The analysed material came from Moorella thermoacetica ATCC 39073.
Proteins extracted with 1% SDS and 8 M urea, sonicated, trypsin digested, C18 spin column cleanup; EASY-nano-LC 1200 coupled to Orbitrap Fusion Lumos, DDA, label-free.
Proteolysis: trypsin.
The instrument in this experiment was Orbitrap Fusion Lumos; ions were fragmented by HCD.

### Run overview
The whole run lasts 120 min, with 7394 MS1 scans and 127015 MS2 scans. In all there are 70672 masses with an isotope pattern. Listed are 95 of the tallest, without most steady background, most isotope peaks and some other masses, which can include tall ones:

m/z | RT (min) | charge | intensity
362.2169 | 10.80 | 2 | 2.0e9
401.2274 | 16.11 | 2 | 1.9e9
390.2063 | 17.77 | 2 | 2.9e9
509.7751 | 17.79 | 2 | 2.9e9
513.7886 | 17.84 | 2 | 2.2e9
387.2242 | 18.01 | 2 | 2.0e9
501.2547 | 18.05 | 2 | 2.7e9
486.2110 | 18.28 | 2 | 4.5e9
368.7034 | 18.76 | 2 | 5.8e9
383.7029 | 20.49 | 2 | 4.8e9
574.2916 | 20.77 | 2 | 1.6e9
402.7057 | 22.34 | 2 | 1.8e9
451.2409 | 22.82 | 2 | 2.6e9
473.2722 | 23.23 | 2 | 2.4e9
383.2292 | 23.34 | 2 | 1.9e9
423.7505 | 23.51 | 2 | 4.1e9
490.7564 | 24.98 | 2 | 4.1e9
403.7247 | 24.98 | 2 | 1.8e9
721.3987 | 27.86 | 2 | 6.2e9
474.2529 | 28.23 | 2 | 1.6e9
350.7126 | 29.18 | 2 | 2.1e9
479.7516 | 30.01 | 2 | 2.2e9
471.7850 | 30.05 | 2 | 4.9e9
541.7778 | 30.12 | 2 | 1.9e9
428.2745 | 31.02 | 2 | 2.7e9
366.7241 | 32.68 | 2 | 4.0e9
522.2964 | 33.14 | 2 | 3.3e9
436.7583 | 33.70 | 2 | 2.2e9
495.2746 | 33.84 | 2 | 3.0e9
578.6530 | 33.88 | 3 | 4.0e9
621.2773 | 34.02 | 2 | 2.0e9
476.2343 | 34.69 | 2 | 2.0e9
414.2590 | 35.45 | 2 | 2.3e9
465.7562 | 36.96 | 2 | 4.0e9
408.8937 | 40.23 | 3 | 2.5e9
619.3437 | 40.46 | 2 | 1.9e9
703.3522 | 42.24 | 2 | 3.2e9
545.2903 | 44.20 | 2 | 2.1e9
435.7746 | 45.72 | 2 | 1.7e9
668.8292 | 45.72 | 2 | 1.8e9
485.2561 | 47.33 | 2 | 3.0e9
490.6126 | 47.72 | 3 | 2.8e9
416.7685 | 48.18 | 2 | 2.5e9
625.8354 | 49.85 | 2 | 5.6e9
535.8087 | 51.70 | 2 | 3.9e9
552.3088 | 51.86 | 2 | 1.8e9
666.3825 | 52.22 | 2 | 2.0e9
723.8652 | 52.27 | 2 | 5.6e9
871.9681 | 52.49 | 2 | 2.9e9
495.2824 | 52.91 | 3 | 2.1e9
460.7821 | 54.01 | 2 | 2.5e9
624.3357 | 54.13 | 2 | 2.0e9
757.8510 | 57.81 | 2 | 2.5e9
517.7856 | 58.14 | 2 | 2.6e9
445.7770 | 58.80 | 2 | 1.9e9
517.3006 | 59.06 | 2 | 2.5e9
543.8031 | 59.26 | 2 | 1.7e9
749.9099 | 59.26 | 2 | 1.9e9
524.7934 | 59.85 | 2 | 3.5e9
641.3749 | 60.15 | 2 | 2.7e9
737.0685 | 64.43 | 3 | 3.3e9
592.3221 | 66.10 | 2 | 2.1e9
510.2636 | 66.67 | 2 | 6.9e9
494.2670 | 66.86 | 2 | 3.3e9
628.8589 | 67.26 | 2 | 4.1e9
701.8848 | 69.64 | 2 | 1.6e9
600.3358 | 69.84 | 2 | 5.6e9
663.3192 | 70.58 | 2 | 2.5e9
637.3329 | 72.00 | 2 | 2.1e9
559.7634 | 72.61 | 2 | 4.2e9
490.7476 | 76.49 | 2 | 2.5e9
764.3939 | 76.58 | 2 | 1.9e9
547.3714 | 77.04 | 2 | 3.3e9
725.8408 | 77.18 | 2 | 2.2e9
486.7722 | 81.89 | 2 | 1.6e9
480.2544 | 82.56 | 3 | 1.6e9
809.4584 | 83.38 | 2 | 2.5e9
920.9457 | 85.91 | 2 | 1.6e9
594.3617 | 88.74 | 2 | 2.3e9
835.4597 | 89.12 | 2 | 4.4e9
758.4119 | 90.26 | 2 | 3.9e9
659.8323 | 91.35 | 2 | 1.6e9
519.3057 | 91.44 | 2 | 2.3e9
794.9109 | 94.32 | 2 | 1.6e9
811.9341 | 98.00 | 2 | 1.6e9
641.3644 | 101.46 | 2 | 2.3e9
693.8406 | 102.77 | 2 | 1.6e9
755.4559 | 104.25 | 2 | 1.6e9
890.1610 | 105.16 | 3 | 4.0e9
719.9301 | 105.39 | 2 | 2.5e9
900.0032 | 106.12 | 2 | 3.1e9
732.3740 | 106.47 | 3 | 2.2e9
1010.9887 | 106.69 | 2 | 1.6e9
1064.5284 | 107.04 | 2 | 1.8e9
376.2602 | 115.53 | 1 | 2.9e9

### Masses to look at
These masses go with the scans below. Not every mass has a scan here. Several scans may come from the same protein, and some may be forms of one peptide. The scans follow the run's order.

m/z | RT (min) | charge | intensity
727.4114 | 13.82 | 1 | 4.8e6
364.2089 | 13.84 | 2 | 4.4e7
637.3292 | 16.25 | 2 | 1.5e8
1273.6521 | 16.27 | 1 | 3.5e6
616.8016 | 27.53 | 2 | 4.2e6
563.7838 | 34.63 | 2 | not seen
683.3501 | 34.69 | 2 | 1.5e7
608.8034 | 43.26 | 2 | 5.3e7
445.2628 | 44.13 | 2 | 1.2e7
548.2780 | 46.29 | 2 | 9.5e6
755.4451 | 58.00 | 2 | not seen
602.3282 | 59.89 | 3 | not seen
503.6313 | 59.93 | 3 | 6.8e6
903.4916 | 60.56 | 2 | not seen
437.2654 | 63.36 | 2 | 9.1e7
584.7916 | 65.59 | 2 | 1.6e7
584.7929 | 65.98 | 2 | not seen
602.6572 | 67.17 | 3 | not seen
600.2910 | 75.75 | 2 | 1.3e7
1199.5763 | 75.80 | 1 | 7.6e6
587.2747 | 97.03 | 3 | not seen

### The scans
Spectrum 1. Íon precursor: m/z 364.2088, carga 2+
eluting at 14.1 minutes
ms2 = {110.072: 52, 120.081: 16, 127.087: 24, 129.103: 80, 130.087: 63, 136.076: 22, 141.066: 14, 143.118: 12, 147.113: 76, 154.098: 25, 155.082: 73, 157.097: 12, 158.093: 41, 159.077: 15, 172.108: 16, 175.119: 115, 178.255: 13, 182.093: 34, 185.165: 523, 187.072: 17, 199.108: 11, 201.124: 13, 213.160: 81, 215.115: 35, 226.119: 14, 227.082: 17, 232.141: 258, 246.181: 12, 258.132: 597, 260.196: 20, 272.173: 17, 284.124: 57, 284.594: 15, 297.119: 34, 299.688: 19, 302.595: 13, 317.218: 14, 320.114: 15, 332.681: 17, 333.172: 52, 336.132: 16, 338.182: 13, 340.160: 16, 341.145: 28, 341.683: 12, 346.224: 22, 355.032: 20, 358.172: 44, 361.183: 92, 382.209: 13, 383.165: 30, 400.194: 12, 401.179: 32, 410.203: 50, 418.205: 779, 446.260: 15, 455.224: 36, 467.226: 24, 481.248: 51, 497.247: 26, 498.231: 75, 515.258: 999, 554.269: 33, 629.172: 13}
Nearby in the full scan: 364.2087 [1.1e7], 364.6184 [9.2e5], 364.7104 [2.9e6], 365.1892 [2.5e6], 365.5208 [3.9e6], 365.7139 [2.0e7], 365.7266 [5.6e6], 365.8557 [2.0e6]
Call: LVPGEGR
How sure: near certain
Fragment matches:
ion	m/z
internal PG-CO	127.087
internal PG	155.082
y1-NH3	158.093
internal GE-CO	159.077
y1	175.119
a2	185.165
internal GE	187.072
b2	213.160
y2-NH3	215.115
y2	232.141
y5++	258.132
internal PGE	284.124
internal PGEG	341.145
y3	361.183
y4-H2O	400.194
y4-NH3	401.179
y4	418.205
y5-H2O	497.247
y5-NH3	498.231
y5	515.258

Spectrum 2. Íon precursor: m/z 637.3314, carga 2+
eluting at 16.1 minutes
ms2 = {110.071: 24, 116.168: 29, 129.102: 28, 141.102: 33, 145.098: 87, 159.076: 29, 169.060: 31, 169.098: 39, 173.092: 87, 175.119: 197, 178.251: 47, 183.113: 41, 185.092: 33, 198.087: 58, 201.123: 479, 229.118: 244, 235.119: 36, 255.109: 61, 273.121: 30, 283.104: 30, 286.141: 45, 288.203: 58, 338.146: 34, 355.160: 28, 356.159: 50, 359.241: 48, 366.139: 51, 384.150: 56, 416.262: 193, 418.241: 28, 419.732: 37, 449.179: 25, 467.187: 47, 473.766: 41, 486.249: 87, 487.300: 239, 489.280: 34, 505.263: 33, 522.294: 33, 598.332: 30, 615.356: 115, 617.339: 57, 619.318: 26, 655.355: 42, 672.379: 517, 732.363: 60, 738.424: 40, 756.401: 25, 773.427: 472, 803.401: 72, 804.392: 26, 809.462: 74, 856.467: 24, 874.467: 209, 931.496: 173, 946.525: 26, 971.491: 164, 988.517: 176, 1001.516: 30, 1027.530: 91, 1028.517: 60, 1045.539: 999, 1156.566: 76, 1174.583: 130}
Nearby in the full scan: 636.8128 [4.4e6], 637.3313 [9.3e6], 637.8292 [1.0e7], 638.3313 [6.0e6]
Call: VEGGGTTGQAGAIR
How sure: near certain
Fragment matches:
ion	m/z
internal GT	159.076
y1	175.119
a2	201.123
b2	229.118
internal GGGT	273.121
b3	286.141
y2	288.203
y3	359.241
y4	416.262
y11-NH3++	486.249
y5	487.300
y6-NH3	598.332
y6	615.356
y7-NH3	655.355
y7	672.379
y8-NH3	756.401
y8	773.427
y9-H2O	856.467
y9	874.467
y10	931.496
y11-NH3	971.491
y11	988.517
y12-H2O	1027.530
y12-NH3	1028.517
y12	1045.539
y13-H2O	1156.566
y13	1174.583
Probable second peptide in the scan: TAEPAADQAAATR [z=2] - b2 173.092, y4 418.241, y5 489.280, y6 617.339, y7 732.363, y8 803.401

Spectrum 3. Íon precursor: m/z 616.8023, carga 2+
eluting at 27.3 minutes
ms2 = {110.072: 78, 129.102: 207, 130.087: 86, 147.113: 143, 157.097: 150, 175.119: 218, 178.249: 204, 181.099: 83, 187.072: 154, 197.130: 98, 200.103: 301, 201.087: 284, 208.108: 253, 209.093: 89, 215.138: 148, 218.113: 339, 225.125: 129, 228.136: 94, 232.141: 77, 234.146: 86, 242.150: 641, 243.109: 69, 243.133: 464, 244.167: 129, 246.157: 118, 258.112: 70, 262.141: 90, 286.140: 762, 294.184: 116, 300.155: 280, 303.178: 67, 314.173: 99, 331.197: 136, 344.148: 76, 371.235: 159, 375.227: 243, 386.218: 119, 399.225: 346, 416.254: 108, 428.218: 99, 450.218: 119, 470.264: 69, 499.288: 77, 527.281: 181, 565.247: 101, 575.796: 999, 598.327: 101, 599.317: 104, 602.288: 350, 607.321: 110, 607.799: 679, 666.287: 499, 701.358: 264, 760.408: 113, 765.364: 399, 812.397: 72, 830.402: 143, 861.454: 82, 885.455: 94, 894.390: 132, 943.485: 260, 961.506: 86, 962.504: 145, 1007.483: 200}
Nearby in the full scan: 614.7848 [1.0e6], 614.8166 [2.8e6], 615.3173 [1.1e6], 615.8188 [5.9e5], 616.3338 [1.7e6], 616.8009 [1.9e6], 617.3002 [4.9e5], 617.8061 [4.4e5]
Call: QPLEVTDM[+15.9949]AGR
How sure: near certain
Fragment matches:
ion	m/z
y1	175.119
b2-H2O	208.108
b2-NH3	209.093
y2	232.141
y3	303.178
y4-CH4SO	386.218
y4	450.218
y5	565.247
y6-CH4SO	602.288
precursor-H2O++	607.799
y6	666.287
y7-CH4SO	701.358
y7	765.364
y8-CH4SO	830.402
y8	894.390
y9-CH4SO	943.485
y9	1007.483

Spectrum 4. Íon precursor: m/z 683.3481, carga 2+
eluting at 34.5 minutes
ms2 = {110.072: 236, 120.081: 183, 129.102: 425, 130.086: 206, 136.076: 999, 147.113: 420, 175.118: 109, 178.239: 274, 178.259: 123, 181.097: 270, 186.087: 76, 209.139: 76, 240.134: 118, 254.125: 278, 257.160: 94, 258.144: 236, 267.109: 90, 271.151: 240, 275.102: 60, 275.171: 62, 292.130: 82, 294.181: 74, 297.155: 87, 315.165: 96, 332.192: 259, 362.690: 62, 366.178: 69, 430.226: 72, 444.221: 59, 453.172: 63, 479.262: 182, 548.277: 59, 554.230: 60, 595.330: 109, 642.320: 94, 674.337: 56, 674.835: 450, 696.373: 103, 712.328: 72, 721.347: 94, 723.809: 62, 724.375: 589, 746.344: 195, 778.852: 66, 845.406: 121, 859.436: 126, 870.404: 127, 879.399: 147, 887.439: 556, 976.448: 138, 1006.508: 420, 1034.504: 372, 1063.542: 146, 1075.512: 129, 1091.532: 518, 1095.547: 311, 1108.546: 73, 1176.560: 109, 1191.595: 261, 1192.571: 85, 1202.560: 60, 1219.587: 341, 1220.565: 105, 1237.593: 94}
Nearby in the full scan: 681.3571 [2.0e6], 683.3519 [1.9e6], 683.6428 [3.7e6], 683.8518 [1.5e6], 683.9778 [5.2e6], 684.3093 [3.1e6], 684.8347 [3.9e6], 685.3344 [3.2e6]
Call: NRPLNEYFGQK
How sure: near certain
Fragment matches:
ion	m/z
immonium F	120.081
y1-H2O	129.102
y1-NH3	130.086
immonium Y	136.076
y1	147.113
internal GQ	186.087
b2-NH3	254.125
y2-H2O	257.160
y2-NH3	258.144
b2	271.151
y2	275.171
y3-NH3	315.165
y3	332.192
b6++	362.690
b7++	444.221
y4	479.262
y9++	548.277
b5	595.330
y5	642.320
precursor-H2O++	674.337
precursor-NH3++	674.835
a6	696.373
b6	724.375
a7	859.436
b7-NH3	870.404
b7	887.439
a8	1006.508
b8	1034.504
b9	1091.532
y9	1095.547
a10	1191.595
b10-NH3	1202.560
b10	1219.587

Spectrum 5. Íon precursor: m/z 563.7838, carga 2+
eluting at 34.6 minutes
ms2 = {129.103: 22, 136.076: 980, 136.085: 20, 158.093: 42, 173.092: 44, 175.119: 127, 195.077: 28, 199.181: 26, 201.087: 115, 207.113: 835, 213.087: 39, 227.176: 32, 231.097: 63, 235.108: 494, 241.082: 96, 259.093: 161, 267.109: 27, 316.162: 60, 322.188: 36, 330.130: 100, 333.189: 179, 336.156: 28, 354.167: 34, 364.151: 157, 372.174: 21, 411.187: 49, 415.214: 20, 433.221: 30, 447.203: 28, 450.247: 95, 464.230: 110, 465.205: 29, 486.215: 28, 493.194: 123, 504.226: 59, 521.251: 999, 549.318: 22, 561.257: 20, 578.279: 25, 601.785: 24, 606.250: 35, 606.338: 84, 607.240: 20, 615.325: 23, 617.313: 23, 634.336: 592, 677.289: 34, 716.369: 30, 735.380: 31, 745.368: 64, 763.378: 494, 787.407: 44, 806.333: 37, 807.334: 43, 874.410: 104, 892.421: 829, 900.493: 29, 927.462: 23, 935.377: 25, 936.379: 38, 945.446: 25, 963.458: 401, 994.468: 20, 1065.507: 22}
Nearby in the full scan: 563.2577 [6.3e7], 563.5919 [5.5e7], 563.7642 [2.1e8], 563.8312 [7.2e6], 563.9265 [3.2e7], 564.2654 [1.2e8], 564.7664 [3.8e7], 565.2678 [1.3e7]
Call: AQVQFYGTGR
How sure: toss-up
Fragment matches:
ion	m/z
immonium Y	136.076
y1-NH3	158.093
y1	175.119
y3-NH3	316.162
y3	333.189
y8++	464.230
y8	927.462
Probable second peptide in the scan: YAEEIGMGTR [z=2] - b2 235.108, b3 364.151, b4 493.194, y5 521.251, y6 634.336, y7 763.378, y8 892.421, y9 963.458

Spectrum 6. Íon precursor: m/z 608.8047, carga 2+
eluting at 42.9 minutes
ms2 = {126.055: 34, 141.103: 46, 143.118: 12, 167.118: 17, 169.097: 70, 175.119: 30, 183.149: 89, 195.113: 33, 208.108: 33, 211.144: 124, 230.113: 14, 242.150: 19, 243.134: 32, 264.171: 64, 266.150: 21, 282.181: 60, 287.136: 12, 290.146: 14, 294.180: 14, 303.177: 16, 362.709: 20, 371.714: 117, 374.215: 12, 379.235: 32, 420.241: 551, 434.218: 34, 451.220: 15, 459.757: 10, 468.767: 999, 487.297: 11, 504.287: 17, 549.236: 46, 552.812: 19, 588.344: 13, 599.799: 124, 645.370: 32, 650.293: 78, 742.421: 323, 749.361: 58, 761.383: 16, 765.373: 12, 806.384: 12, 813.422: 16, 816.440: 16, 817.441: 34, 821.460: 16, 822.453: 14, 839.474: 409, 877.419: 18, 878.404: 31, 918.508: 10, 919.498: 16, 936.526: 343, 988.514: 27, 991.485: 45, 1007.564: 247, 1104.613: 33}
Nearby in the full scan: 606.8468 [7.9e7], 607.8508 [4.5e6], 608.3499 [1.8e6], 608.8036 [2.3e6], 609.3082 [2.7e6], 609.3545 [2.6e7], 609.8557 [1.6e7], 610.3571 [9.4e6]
Relative to scan 3, this peptide measures about 16.00 Da lighter. Shared peaks include that scan's y1 and y3. Moved by the same mass: scan 3's y4 to 434.218, y6 to 650.293, y7 to 749.361, y8 to 878.404, y9 to 991.485.
Call: QPLEVTDMAGR
How sure: very likely
Fragment matches:
ion	m/z
y1	175.119
b2-H2O	208.108
y3	303.177
y4	434.218
b4-NH3	451.220
precursor-H2O++	599.799
y6	650.293
y7	749.361
b7-H2O	765.373
y8	878.404
y9	991.485
Probable second peptide in the scan: LPAPPPGTLAGAR [z=2] - b2 211.144, b3 282.181, y4 374.215, b4 379.235, y5 487.297, y6 588.344, y7 645.370, y8 742.421, y9 839.474, y10 936.526, y11 1007.564, y12 1104.613

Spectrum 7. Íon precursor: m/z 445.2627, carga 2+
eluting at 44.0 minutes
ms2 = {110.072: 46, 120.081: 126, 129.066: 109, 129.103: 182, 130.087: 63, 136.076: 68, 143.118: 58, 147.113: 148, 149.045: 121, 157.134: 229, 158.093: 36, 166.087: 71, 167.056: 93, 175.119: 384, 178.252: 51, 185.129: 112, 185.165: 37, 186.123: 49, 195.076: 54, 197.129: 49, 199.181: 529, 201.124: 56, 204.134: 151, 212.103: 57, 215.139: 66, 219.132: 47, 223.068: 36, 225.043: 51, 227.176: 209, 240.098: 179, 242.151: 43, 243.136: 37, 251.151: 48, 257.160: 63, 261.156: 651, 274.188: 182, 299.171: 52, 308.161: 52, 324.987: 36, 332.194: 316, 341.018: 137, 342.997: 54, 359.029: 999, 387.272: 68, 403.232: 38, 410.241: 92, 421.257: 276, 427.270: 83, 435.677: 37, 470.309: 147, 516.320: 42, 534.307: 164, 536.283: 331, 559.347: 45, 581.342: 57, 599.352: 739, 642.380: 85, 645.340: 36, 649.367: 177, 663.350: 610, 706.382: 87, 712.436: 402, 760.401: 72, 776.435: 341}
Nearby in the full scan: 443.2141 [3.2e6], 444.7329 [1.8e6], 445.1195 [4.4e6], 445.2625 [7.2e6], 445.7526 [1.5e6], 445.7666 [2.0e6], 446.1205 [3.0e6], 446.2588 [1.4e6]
Call: ILEM[+15.9949]LVR
How sure: near certain
Fragment matches:
ion	m/z
y1-NH3	158.093
y1	175.119
a2	199.181
b2	227.176
y2-NH3	257.160
y2	274.188
y3	387.272
y4-CH4SO	470.309
y4	534.307
y5-CH4SO	599.352
y5-H2O	645.340
y5	663.350
y6-CH4SO	712.436
y6	776.435

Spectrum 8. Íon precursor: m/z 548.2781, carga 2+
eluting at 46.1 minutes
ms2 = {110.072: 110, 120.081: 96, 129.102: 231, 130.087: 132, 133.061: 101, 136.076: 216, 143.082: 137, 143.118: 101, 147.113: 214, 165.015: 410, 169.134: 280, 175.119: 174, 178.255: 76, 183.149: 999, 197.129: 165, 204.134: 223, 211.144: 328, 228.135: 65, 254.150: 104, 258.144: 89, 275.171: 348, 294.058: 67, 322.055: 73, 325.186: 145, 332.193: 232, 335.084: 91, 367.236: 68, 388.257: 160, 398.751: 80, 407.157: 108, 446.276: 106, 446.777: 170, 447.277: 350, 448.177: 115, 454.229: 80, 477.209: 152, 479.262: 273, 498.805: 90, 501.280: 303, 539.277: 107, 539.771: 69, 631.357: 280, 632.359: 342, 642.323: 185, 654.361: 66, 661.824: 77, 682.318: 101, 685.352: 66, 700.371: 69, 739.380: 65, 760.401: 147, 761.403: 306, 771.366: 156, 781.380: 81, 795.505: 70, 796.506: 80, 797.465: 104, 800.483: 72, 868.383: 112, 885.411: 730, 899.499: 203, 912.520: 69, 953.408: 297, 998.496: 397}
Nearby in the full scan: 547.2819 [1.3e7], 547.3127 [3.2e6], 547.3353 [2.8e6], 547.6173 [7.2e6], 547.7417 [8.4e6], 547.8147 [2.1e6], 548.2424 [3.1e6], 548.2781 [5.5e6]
Compared with scan 4, this peptide measures about 270.14 Da lighter. Recurring here: scan 4's y1, y2, y3, y4 and y5. Shifted by that mass: scan 4's b5 to 325.186 (b3 here), b6 to 454.229 (b4 here).
Call: PLNEYFGQK
How sure: near certain
Fragment matches:
ion	m/z
immonium F	120.081
y1-H2O	129.102
y1-NH3	130.087
immonium Y	136.076
y1	147.113
a2	183.149
b2	211.144
internal LN	228.135
y2-NH3	258.144
y2	275.171
b3	325.186
y3	332.193
internal NEY	407.157
b4	454.229
y4	479.262
precursor-H2O++	539.277
y5	642.323
y6	771.366
y7-NH3	868.383
y7	885.411
y8	998.496

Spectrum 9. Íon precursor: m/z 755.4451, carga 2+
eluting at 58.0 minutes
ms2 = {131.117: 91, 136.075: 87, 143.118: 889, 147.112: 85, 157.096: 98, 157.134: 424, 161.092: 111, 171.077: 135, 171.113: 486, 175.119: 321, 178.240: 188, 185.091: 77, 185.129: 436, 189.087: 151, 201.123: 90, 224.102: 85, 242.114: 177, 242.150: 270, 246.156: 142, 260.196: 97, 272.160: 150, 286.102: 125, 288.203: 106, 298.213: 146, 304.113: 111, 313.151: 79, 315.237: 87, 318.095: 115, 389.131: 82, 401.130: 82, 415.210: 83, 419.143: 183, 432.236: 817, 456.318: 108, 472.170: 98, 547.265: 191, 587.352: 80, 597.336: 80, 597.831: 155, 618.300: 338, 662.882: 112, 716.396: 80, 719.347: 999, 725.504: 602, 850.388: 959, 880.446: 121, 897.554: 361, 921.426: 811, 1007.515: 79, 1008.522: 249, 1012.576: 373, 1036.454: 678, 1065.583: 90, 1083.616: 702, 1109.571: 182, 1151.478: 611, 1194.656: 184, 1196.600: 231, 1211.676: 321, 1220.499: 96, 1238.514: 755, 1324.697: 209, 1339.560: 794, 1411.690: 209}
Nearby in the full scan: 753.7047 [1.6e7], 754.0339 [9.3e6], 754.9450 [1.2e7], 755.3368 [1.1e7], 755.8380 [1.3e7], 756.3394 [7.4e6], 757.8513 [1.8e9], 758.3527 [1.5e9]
Call: ALLQADGDLRPVLK picked at isotope +1
How sure: near certain
Fragment matches:
ion	m/z
y1	147.112
a2	157.134
b2	185.129
y2	260.196
b3	298.213
y4	456.318
y11-H2O++	597.336
y11-NH3++	597.831
y12++	662.882
y6	725.504
b9-NH3	880.446
y8	897.554
y9	1012.576
y10	1083.616
y11-NH3	1194.656
y11	1211.676

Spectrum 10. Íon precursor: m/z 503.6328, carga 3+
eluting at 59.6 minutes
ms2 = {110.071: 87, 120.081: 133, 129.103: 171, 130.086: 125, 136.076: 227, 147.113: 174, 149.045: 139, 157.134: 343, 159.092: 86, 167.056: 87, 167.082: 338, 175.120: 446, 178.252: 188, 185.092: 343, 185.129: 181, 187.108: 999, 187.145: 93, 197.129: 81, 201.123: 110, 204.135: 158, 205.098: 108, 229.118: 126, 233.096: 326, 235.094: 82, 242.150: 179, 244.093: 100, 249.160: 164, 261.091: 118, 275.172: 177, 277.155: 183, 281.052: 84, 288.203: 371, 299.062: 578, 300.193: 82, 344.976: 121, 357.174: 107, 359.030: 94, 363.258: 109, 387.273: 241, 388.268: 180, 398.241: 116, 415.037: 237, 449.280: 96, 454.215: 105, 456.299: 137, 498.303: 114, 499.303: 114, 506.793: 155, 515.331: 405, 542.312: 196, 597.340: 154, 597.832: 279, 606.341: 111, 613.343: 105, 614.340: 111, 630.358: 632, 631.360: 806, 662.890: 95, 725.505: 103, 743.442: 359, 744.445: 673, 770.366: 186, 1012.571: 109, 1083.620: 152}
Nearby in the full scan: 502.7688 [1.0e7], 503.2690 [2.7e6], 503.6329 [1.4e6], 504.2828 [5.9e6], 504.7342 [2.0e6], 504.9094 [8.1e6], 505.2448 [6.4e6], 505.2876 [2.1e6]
Call: ALLQADGDLRPVLK
How sure: near certain
Fragment matches:
ion	m/z
y1-H2O	129.103
y1-NH3	130.086
y1	147.113
a2	157.134
b2	185.129
y6++	363.258
y8++	449.280
y9++	506.793
y10++	542.312
y11-H2O++	597.340
y11-NH3++	597.832
y11++	606.341
y12++	662.890
y6	725.505
y9	1012.571
y10	1083.620
Probable second peptide in the scan: EMLDQVLR [z=2] - y1 175.120, b2 261.091, y2 288.203, y3 387.273, y4 515.331, y5 630.358, y6 743.442

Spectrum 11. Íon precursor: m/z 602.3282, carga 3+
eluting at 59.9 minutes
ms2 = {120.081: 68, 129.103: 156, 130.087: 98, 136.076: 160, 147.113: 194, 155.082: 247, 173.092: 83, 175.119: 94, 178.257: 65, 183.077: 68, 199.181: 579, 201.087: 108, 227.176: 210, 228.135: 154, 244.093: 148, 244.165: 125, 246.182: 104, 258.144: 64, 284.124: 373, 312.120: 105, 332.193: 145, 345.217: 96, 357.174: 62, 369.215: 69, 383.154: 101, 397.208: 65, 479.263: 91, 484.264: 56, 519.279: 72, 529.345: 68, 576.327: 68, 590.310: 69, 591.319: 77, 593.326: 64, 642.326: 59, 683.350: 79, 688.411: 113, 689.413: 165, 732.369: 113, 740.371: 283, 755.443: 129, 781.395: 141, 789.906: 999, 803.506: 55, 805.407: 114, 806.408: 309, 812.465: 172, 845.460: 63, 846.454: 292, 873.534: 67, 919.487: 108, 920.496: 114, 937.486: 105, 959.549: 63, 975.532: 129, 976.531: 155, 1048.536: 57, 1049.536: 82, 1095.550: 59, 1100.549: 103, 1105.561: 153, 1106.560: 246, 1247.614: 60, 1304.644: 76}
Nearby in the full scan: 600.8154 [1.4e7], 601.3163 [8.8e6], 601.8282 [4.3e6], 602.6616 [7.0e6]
Compared with scan 4, this peptide measures about 439.28 Da heavier. The peaks in common include that scan's y1, y3, y4, y5 and y9.
Call: IIVNNRPLNEYFGQK
How sure: near certain
Fragment matches:
ion	m/z
immonium F	120.081
y1-H2O	129.103
y1-NH3	130.087
immonium Y	136.076
y1	147.113
a2	199.181
b2	227.176
y2-NH3	258.144
y3	332.193
y4	479.263
internal VNNR	484.264
y5	642.326
y11++	683.350
y12++	740.371
y13-NH3++	781.395
y13++	789.906
y14++	846.454
y9	1095.550
Probable second peptide in the scan: LNYGPEGLAIR [z=2] - y1 175.119, b2 228.135, y5 529.345, y7 755.443, y8 812.465, y9 975.532

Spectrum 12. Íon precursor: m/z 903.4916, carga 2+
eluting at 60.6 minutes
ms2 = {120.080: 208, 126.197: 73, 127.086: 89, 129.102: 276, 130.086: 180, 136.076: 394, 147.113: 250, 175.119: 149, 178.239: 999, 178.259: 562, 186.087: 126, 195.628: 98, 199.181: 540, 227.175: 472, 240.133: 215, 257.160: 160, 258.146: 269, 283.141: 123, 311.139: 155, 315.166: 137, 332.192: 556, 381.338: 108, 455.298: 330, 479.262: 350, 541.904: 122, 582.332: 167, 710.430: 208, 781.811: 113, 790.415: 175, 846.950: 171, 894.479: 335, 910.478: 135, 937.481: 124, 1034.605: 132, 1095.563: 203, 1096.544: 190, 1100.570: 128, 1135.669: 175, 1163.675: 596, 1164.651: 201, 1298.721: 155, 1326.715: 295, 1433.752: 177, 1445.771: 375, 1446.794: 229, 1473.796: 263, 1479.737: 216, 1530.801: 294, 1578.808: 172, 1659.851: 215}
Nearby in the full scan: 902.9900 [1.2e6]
Call: IIVNNRPLNEYFGQK picked at isotope +1
How sure: near certain
Fragment matches:
ion	m/z
immonium F	120.080
y1-H2O	129.102
y1-NH3	130.086
immonium Y	136.076
y1	147.113
internal GQ	186.087
a2	199.181
b2	227.175
y2-H2O	257.160
y2-NH3	258.146
internal YF	311.139
y3-NH3	315.166
y3	332.192
y4	479.262
b10++	582.332
b6	710.430
precursor-NH3++	894.479
b9	1034.605
y9	1095.563
a11	1298.721
b11	1326.715
b12	1473.796
y12	1479.737
b13	1530.801
y13	1578.808

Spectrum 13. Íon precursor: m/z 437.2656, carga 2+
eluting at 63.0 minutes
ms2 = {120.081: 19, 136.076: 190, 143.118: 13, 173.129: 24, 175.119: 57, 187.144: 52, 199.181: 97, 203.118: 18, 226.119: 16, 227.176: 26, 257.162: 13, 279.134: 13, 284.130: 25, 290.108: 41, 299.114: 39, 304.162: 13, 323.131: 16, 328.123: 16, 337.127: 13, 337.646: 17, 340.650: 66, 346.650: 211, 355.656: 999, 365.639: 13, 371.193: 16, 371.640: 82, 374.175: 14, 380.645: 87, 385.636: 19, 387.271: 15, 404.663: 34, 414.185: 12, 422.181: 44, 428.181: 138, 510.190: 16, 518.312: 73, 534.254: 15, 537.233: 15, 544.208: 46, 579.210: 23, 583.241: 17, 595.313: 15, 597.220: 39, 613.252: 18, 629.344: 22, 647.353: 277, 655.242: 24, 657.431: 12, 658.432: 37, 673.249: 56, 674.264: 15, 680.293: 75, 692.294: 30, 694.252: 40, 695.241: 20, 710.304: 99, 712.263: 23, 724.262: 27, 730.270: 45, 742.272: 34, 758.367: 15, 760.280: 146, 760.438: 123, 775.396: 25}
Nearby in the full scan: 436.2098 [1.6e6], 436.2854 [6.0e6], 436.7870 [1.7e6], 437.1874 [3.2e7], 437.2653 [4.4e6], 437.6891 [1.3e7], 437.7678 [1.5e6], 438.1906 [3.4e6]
Compared with scan 7, this peptide measures about 15.99 Da lighter. The peaks in common include scan 7's b2, y1 and y3. Shifted by that mass: scan 7's y4 to 518.312, y5 to 647.353, y6 to 760.438.
Call: ILEMLVR
How sure: near certain
Fragment matches:
ion	m/z
y1	175.119
a2	199.181
b2	227.176
y2-NH3	257.162
y3	387.271
y4	518.312
y5-H2O	629.344
y5	647.353
y6	760.438

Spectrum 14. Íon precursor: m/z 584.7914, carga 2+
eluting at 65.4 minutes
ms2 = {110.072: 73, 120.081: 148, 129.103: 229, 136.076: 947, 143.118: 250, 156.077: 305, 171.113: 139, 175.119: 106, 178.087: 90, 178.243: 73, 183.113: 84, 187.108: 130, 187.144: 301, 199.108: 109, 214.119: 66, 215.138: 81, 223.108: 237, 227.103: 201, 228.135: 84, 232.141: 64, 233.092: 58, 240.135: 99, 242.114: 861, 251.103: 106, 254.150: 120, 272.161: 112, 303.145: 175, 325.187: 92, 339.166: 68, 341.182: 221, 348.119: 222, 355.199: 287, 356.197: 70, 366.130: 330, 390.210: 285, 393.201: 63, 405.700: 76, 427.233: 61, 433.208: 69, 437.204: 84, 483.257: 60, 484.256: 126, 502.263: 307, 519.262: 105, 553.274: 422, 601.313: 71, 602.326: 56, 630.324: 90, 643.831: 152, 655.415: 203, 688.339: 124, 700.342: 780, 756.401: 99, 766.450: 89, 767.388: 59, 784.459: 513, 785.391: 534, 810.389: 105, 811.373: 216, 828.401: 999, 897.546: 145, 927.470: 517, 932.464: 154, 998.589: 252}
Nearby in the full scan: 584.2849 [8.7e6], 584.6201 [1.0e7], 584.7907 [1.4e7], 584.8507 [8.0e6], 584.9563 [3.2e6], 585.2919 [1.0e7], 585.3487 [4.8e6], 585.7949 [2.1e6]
Call: [+42.0106]-AQVQFYGTGR
How sure: near certain
Fragment matches:
ion	m/z
immonium F	120.081
immonium Y	136.076
y1	175.119
a2	214.119
internal QV	228.135
y2	232.141
b2	242.114
b3	341.182
y4	390.210
y7-H2O++	405.700
y9-H2O++	519.262
y5	553.274
y6	700.342
y7-H2O	810.389
y7-NH3	811.373
y7	828.401
y8	927.470
Probable second peptide in the scan: AVTIEAPNLLK [z=2] - b2 171.113, b3 272.161, y6 655.415, y7 784.459, y8 897.546, y9 998.589

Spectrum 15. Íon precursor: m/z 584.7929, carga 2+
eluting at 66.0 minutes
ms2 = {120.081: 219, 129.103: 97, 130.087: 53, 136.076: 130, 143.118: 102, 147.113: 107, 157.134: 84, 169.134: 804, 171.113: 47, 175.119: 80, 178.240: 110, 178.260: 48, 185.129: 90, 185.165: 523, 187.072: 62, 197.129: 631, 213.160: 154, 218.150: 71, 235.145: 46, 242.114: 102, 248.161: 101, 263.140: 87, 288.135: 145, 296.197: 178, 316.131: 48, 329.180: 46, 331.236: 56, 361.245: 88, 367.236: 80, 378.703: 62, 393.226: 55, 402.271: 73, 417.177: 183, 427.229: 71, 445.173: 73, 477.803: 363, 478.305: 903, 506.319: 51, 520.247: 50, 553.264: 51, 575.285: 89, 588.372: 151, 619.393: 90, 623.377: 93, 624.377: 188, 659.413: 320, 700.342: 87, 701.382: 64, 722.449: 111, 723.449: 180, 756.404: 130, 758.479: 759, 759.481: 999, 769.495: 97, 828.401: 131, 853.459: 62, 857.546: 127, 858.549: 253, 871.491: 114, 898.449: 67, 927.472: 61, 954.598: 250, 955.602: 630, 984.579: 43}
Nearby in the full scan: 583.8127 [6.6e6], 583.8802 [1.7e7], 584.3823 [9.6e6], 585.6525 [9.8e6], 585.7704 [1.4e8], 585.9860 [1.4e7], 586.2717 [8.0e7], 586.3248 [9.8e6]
The same precursor as scan 14. Shared peaks include that scan's b2, y1, y6, y7 and y8.
Call: [+42.0106]-AQVQFYGTGR
How sure: very likely
Fragment matches:
ion	m/z
immonium F	120.081
immonium Y	136.076
y1	175.119
b2	242.114
y6	700.342
y7	828.401
y8	927.472
Probable second peptide in the scan: VIPVVASVALAK [z=2] - y1 147.113, b2 213.160, y2 218.150, y3 331.236, y4 402.271, y6 588.372, y7 659.413, y8 758.479, y9 857.546, y10 954.598

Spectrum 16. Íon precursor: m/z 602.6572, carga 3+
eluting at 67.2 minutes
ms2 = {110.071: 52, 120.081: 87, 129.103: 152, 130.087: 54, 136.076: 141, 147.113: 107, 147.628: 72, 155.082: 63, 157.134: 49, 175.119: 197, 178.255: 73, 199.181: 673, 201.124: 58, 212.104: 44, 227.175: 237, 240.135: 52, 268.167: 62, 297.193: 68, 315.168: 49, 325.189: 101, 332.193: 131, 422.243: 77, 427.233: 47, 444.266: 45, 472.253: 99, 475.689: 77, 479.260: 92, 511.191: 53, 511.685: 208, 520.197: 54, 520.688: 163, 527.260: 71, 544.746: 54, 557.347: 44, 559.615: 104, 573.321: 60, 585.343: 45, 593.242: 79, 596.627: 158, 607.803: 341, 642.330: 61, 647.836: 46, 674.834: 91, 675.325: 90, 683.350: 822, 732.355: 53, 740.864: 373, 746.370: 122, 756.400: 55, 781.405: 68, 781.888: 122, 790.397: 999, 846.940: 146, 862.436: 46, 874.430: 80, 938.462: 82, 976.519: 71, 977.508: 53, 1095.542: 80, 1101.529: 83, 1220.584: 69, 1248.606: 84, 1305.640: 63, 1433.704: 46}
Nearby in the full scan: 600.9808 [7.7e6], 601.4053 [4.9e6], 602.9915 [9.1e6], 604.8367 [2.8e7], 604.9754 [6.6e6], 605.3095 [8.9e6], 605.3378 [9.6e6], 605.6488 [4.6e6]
Against scan 11, this peptide measures about 0.99 Da heavier. Shared peaks include that scan's b2, y1, y3, y4, y5, y9 and y11++. Moved by the same mass, divided by the ion's charge: that scan's y12++ to 740.864, y13++ to 790.397, y14++ to 846.940.
Call: IIVN[+0.9840]NRPLNEYFGQK
How sure: very likely
Fragment matches:
ion	m/z
immonium F	120.081
y1-H2O	129.103
y1-NH3	130.087
immonium Y	136.076
y1	147.113
a2	199.181
b2	227.175
y4++	240.135
y3-NH3	315.168
internal PLN	325.189
y3	332.193
y4	479.260
y5	642.330
y11-NH3++	674.834
y11++	683.350
y12-NH3++	732.355
y12++	740.864
y13-NH3++	781.888
y13++	790.397
y14++	846.940
y9	1095.542

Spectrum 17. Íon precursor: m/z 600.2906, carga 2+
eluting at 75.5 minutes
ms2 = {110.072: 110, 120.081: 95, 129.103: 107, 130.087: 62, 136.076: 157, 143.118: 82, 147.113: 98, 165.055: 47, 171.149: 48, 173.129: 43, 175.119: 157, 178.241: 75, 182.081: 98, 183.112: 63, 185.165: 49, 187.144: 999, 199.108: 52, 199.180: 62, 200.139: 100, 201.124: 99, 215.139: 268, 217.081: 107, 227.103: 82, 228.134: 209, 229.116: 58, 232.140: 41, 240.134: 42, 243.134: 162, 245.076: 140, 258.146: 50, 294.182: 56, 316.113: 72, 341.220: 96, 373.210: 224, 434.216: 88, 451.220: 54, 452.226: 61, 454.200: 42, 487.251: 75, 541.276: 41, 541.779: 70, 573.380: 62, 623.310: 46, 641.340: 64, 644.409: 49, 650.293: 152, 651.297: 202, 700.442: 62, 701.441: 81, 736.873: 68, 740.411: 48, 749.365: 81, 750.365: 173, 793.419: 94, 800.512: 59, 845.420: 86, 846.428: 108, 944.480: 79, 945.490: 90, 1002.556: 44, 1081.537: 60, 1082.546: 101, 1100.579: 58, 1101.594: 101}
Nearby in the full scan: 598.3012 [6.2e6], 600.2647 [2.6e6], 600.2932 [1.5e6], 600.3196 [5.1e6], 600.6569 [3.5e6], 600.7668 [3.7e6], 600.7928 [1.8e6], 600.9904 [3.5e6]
Against scan 6, this peptide measures about 17.03 Da lighter. Shared peaks include that scan's y1, y4, y6 and y7.
Call: [-17.0265]-QPLEVTDMAGR
How sure: very likely
Fragment matches:
ion	m/z
y1	175.119
y2	232.140
a3	294.182
y4	434.216
b4	451.220
y6	650.293
y7	749.365

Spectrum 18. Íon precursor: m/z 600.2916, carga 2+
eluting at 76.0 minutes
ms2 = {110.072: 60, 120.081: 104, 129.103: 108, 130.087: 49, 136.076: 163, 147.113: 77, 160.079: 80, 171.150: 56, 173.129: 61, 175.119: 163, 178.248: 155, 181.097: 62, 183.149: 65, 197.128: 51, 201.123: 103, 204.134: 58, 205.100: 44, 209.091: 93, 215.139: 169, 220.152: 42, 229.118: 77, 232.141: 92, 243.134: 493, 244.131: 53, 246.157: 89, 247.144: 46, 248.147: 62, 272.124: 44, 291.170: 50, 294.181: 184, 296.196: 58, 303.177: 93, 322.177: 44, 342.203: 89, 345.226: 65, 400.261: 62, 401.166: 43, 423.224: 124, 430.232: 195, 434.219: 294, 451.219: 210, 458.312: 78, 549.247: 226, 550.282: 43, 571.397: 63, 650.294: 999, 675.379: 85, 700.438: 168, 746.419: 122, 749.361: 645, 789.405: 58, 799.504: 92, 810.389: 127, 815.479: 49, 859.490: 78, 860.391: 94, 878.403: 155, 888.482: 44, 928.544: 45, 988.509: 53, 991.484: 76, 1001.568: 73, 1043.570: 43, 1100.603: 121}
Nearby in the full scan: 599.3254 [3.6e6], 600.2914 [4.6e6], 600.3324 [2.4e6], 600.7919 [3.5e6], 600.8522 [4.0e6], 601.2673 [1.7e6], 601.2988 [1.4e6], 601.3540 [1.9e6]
Same precursor as scan 17. Recurring here: scan 17's b4, y1, y2, y4, y6 and y7.
Call: [-17.0265]-QPLEVTDMAGR
How sure: near certain
Fragment matches:
ion	m/z
internal VT-CO	173.129
y1	175.119
a2	181.097
internal VT	201.123
b2	209.091
internal LE-CO	215.139
internal EV	229.118
y2	232.141
internal LE	243.134
a3	294.181
y3	303.177
b3	322.177
internal LEV	342.203
a4	423.224
y4	434.219
b4	451.219
y5	549.247
b5	550.282
y6	650.294
y7	749.361
y8-H2O	860.391
y8	878.403
y9	991.484
Probable second peptide in the scan: VGDEVEIIGLR [z=2] - b3 272.124, y3 345.226, b4 401.166, y4 458.312, y5 571.397, y6 700.438, y7 799.504, y8 928.544, y9 1043.570

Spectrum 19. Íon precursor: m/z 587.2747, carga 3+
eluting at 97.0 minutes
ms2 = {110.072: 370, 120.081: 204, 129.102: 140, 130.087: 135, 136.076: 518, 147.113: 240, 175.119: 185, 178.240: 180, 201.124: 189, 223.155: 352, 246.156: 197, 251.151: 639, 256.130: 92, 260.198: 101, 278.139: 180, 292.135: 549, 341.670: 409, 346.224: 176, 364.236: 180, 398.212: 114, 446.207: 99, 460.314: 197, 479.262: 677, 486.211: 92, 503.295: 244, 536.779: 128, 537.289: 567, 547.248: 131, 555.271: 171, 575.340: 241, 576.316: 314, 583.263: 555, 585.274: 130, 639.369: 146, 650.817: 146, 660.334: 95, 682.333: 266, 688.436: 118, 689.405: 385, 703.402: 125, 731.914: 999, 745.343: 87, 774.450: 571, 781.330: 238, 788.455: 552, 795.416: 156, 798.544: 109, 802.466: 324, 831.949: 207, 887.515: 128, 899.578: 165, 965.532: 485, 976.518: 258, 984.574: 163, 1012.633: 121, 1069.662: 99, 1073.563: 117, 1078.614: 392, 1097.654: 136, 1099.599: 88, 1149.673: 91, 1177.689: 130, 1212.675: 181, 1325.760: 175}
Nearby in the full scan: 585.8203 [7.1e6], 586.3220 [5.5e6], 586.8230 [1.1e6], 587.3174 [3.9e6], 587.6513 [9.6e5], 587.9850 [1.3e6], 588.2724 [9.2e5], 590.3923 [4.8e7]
Call: unidentified

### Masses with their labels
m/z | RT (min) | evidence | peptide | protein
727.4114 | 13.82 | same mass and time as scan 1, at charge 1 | LVPGEGR | rpsI
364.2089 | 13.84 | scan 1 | LVPGEGR | rpsI
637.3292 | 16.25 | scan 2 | VEGGGTTGQAGAIR | rpsI
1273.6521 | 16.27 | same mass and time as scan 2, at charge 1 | VEGGGTTGQAGAIR | rpsI
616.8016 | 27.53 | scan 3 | QPLEVTDM[+15.9949]AGR | rpsI
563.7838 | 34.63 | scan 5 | AQVQFYGTGR (uncertain) | rpsI, if the peptide is right
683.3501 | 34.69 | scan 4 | NRPLNEYFGQK | rpsI
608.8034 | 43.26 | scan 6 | QPLEVTDMAGR | rpsI
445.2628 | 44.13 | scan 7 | ILEM[+15.9949]LVR | rpsI
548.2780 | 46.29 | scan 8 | PLNEYFGQK | rpsI
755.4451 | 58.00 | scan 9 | ALLQADGDLRPVLK picked at isotope +1 | rpsI
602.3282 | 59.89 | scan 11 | IIVNNRPLNEYFGQK | rpsI
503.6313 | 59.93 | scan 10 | ALLQADGDLRPVLK | rpsI
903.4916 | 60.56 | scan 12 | IIVNNRPLNEYFGQK picked at isotope +1 | rpsI
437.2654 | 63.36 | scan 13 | ILEMLVR | rpsI
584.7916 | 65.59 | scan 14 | [+42.0106]-AQVQFYGTGR | rpsI
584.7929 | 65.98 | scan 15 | [+42.0106]-AQVQFYGTGR | rpsI
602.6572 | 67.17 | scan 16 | IIVN[+0.9840]NRPLNEYFGQK | rpsI
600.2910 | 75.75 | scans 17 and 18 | [-17.0265]-QPLEVTDMAGR | rpsI
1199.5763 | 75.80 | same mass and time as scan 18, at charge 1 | [-17.0265]-QPLEVTDMAGR | rpsI
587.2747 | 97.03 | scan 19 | unknown | -

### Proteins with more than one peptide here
- Scans 1, 2, 3, 4, 6, 7, 8, 9, 10, 11, 12, 13, 14, 15, 16, 17 and 18: 9 peptides of Small ribosomal subunit protein uS9 (rpsI, Q2RFT3). These scans cover residues 2-11, 21-60, 67-80 and 86-99 of its 130 residues. Scan 5 may belong here too.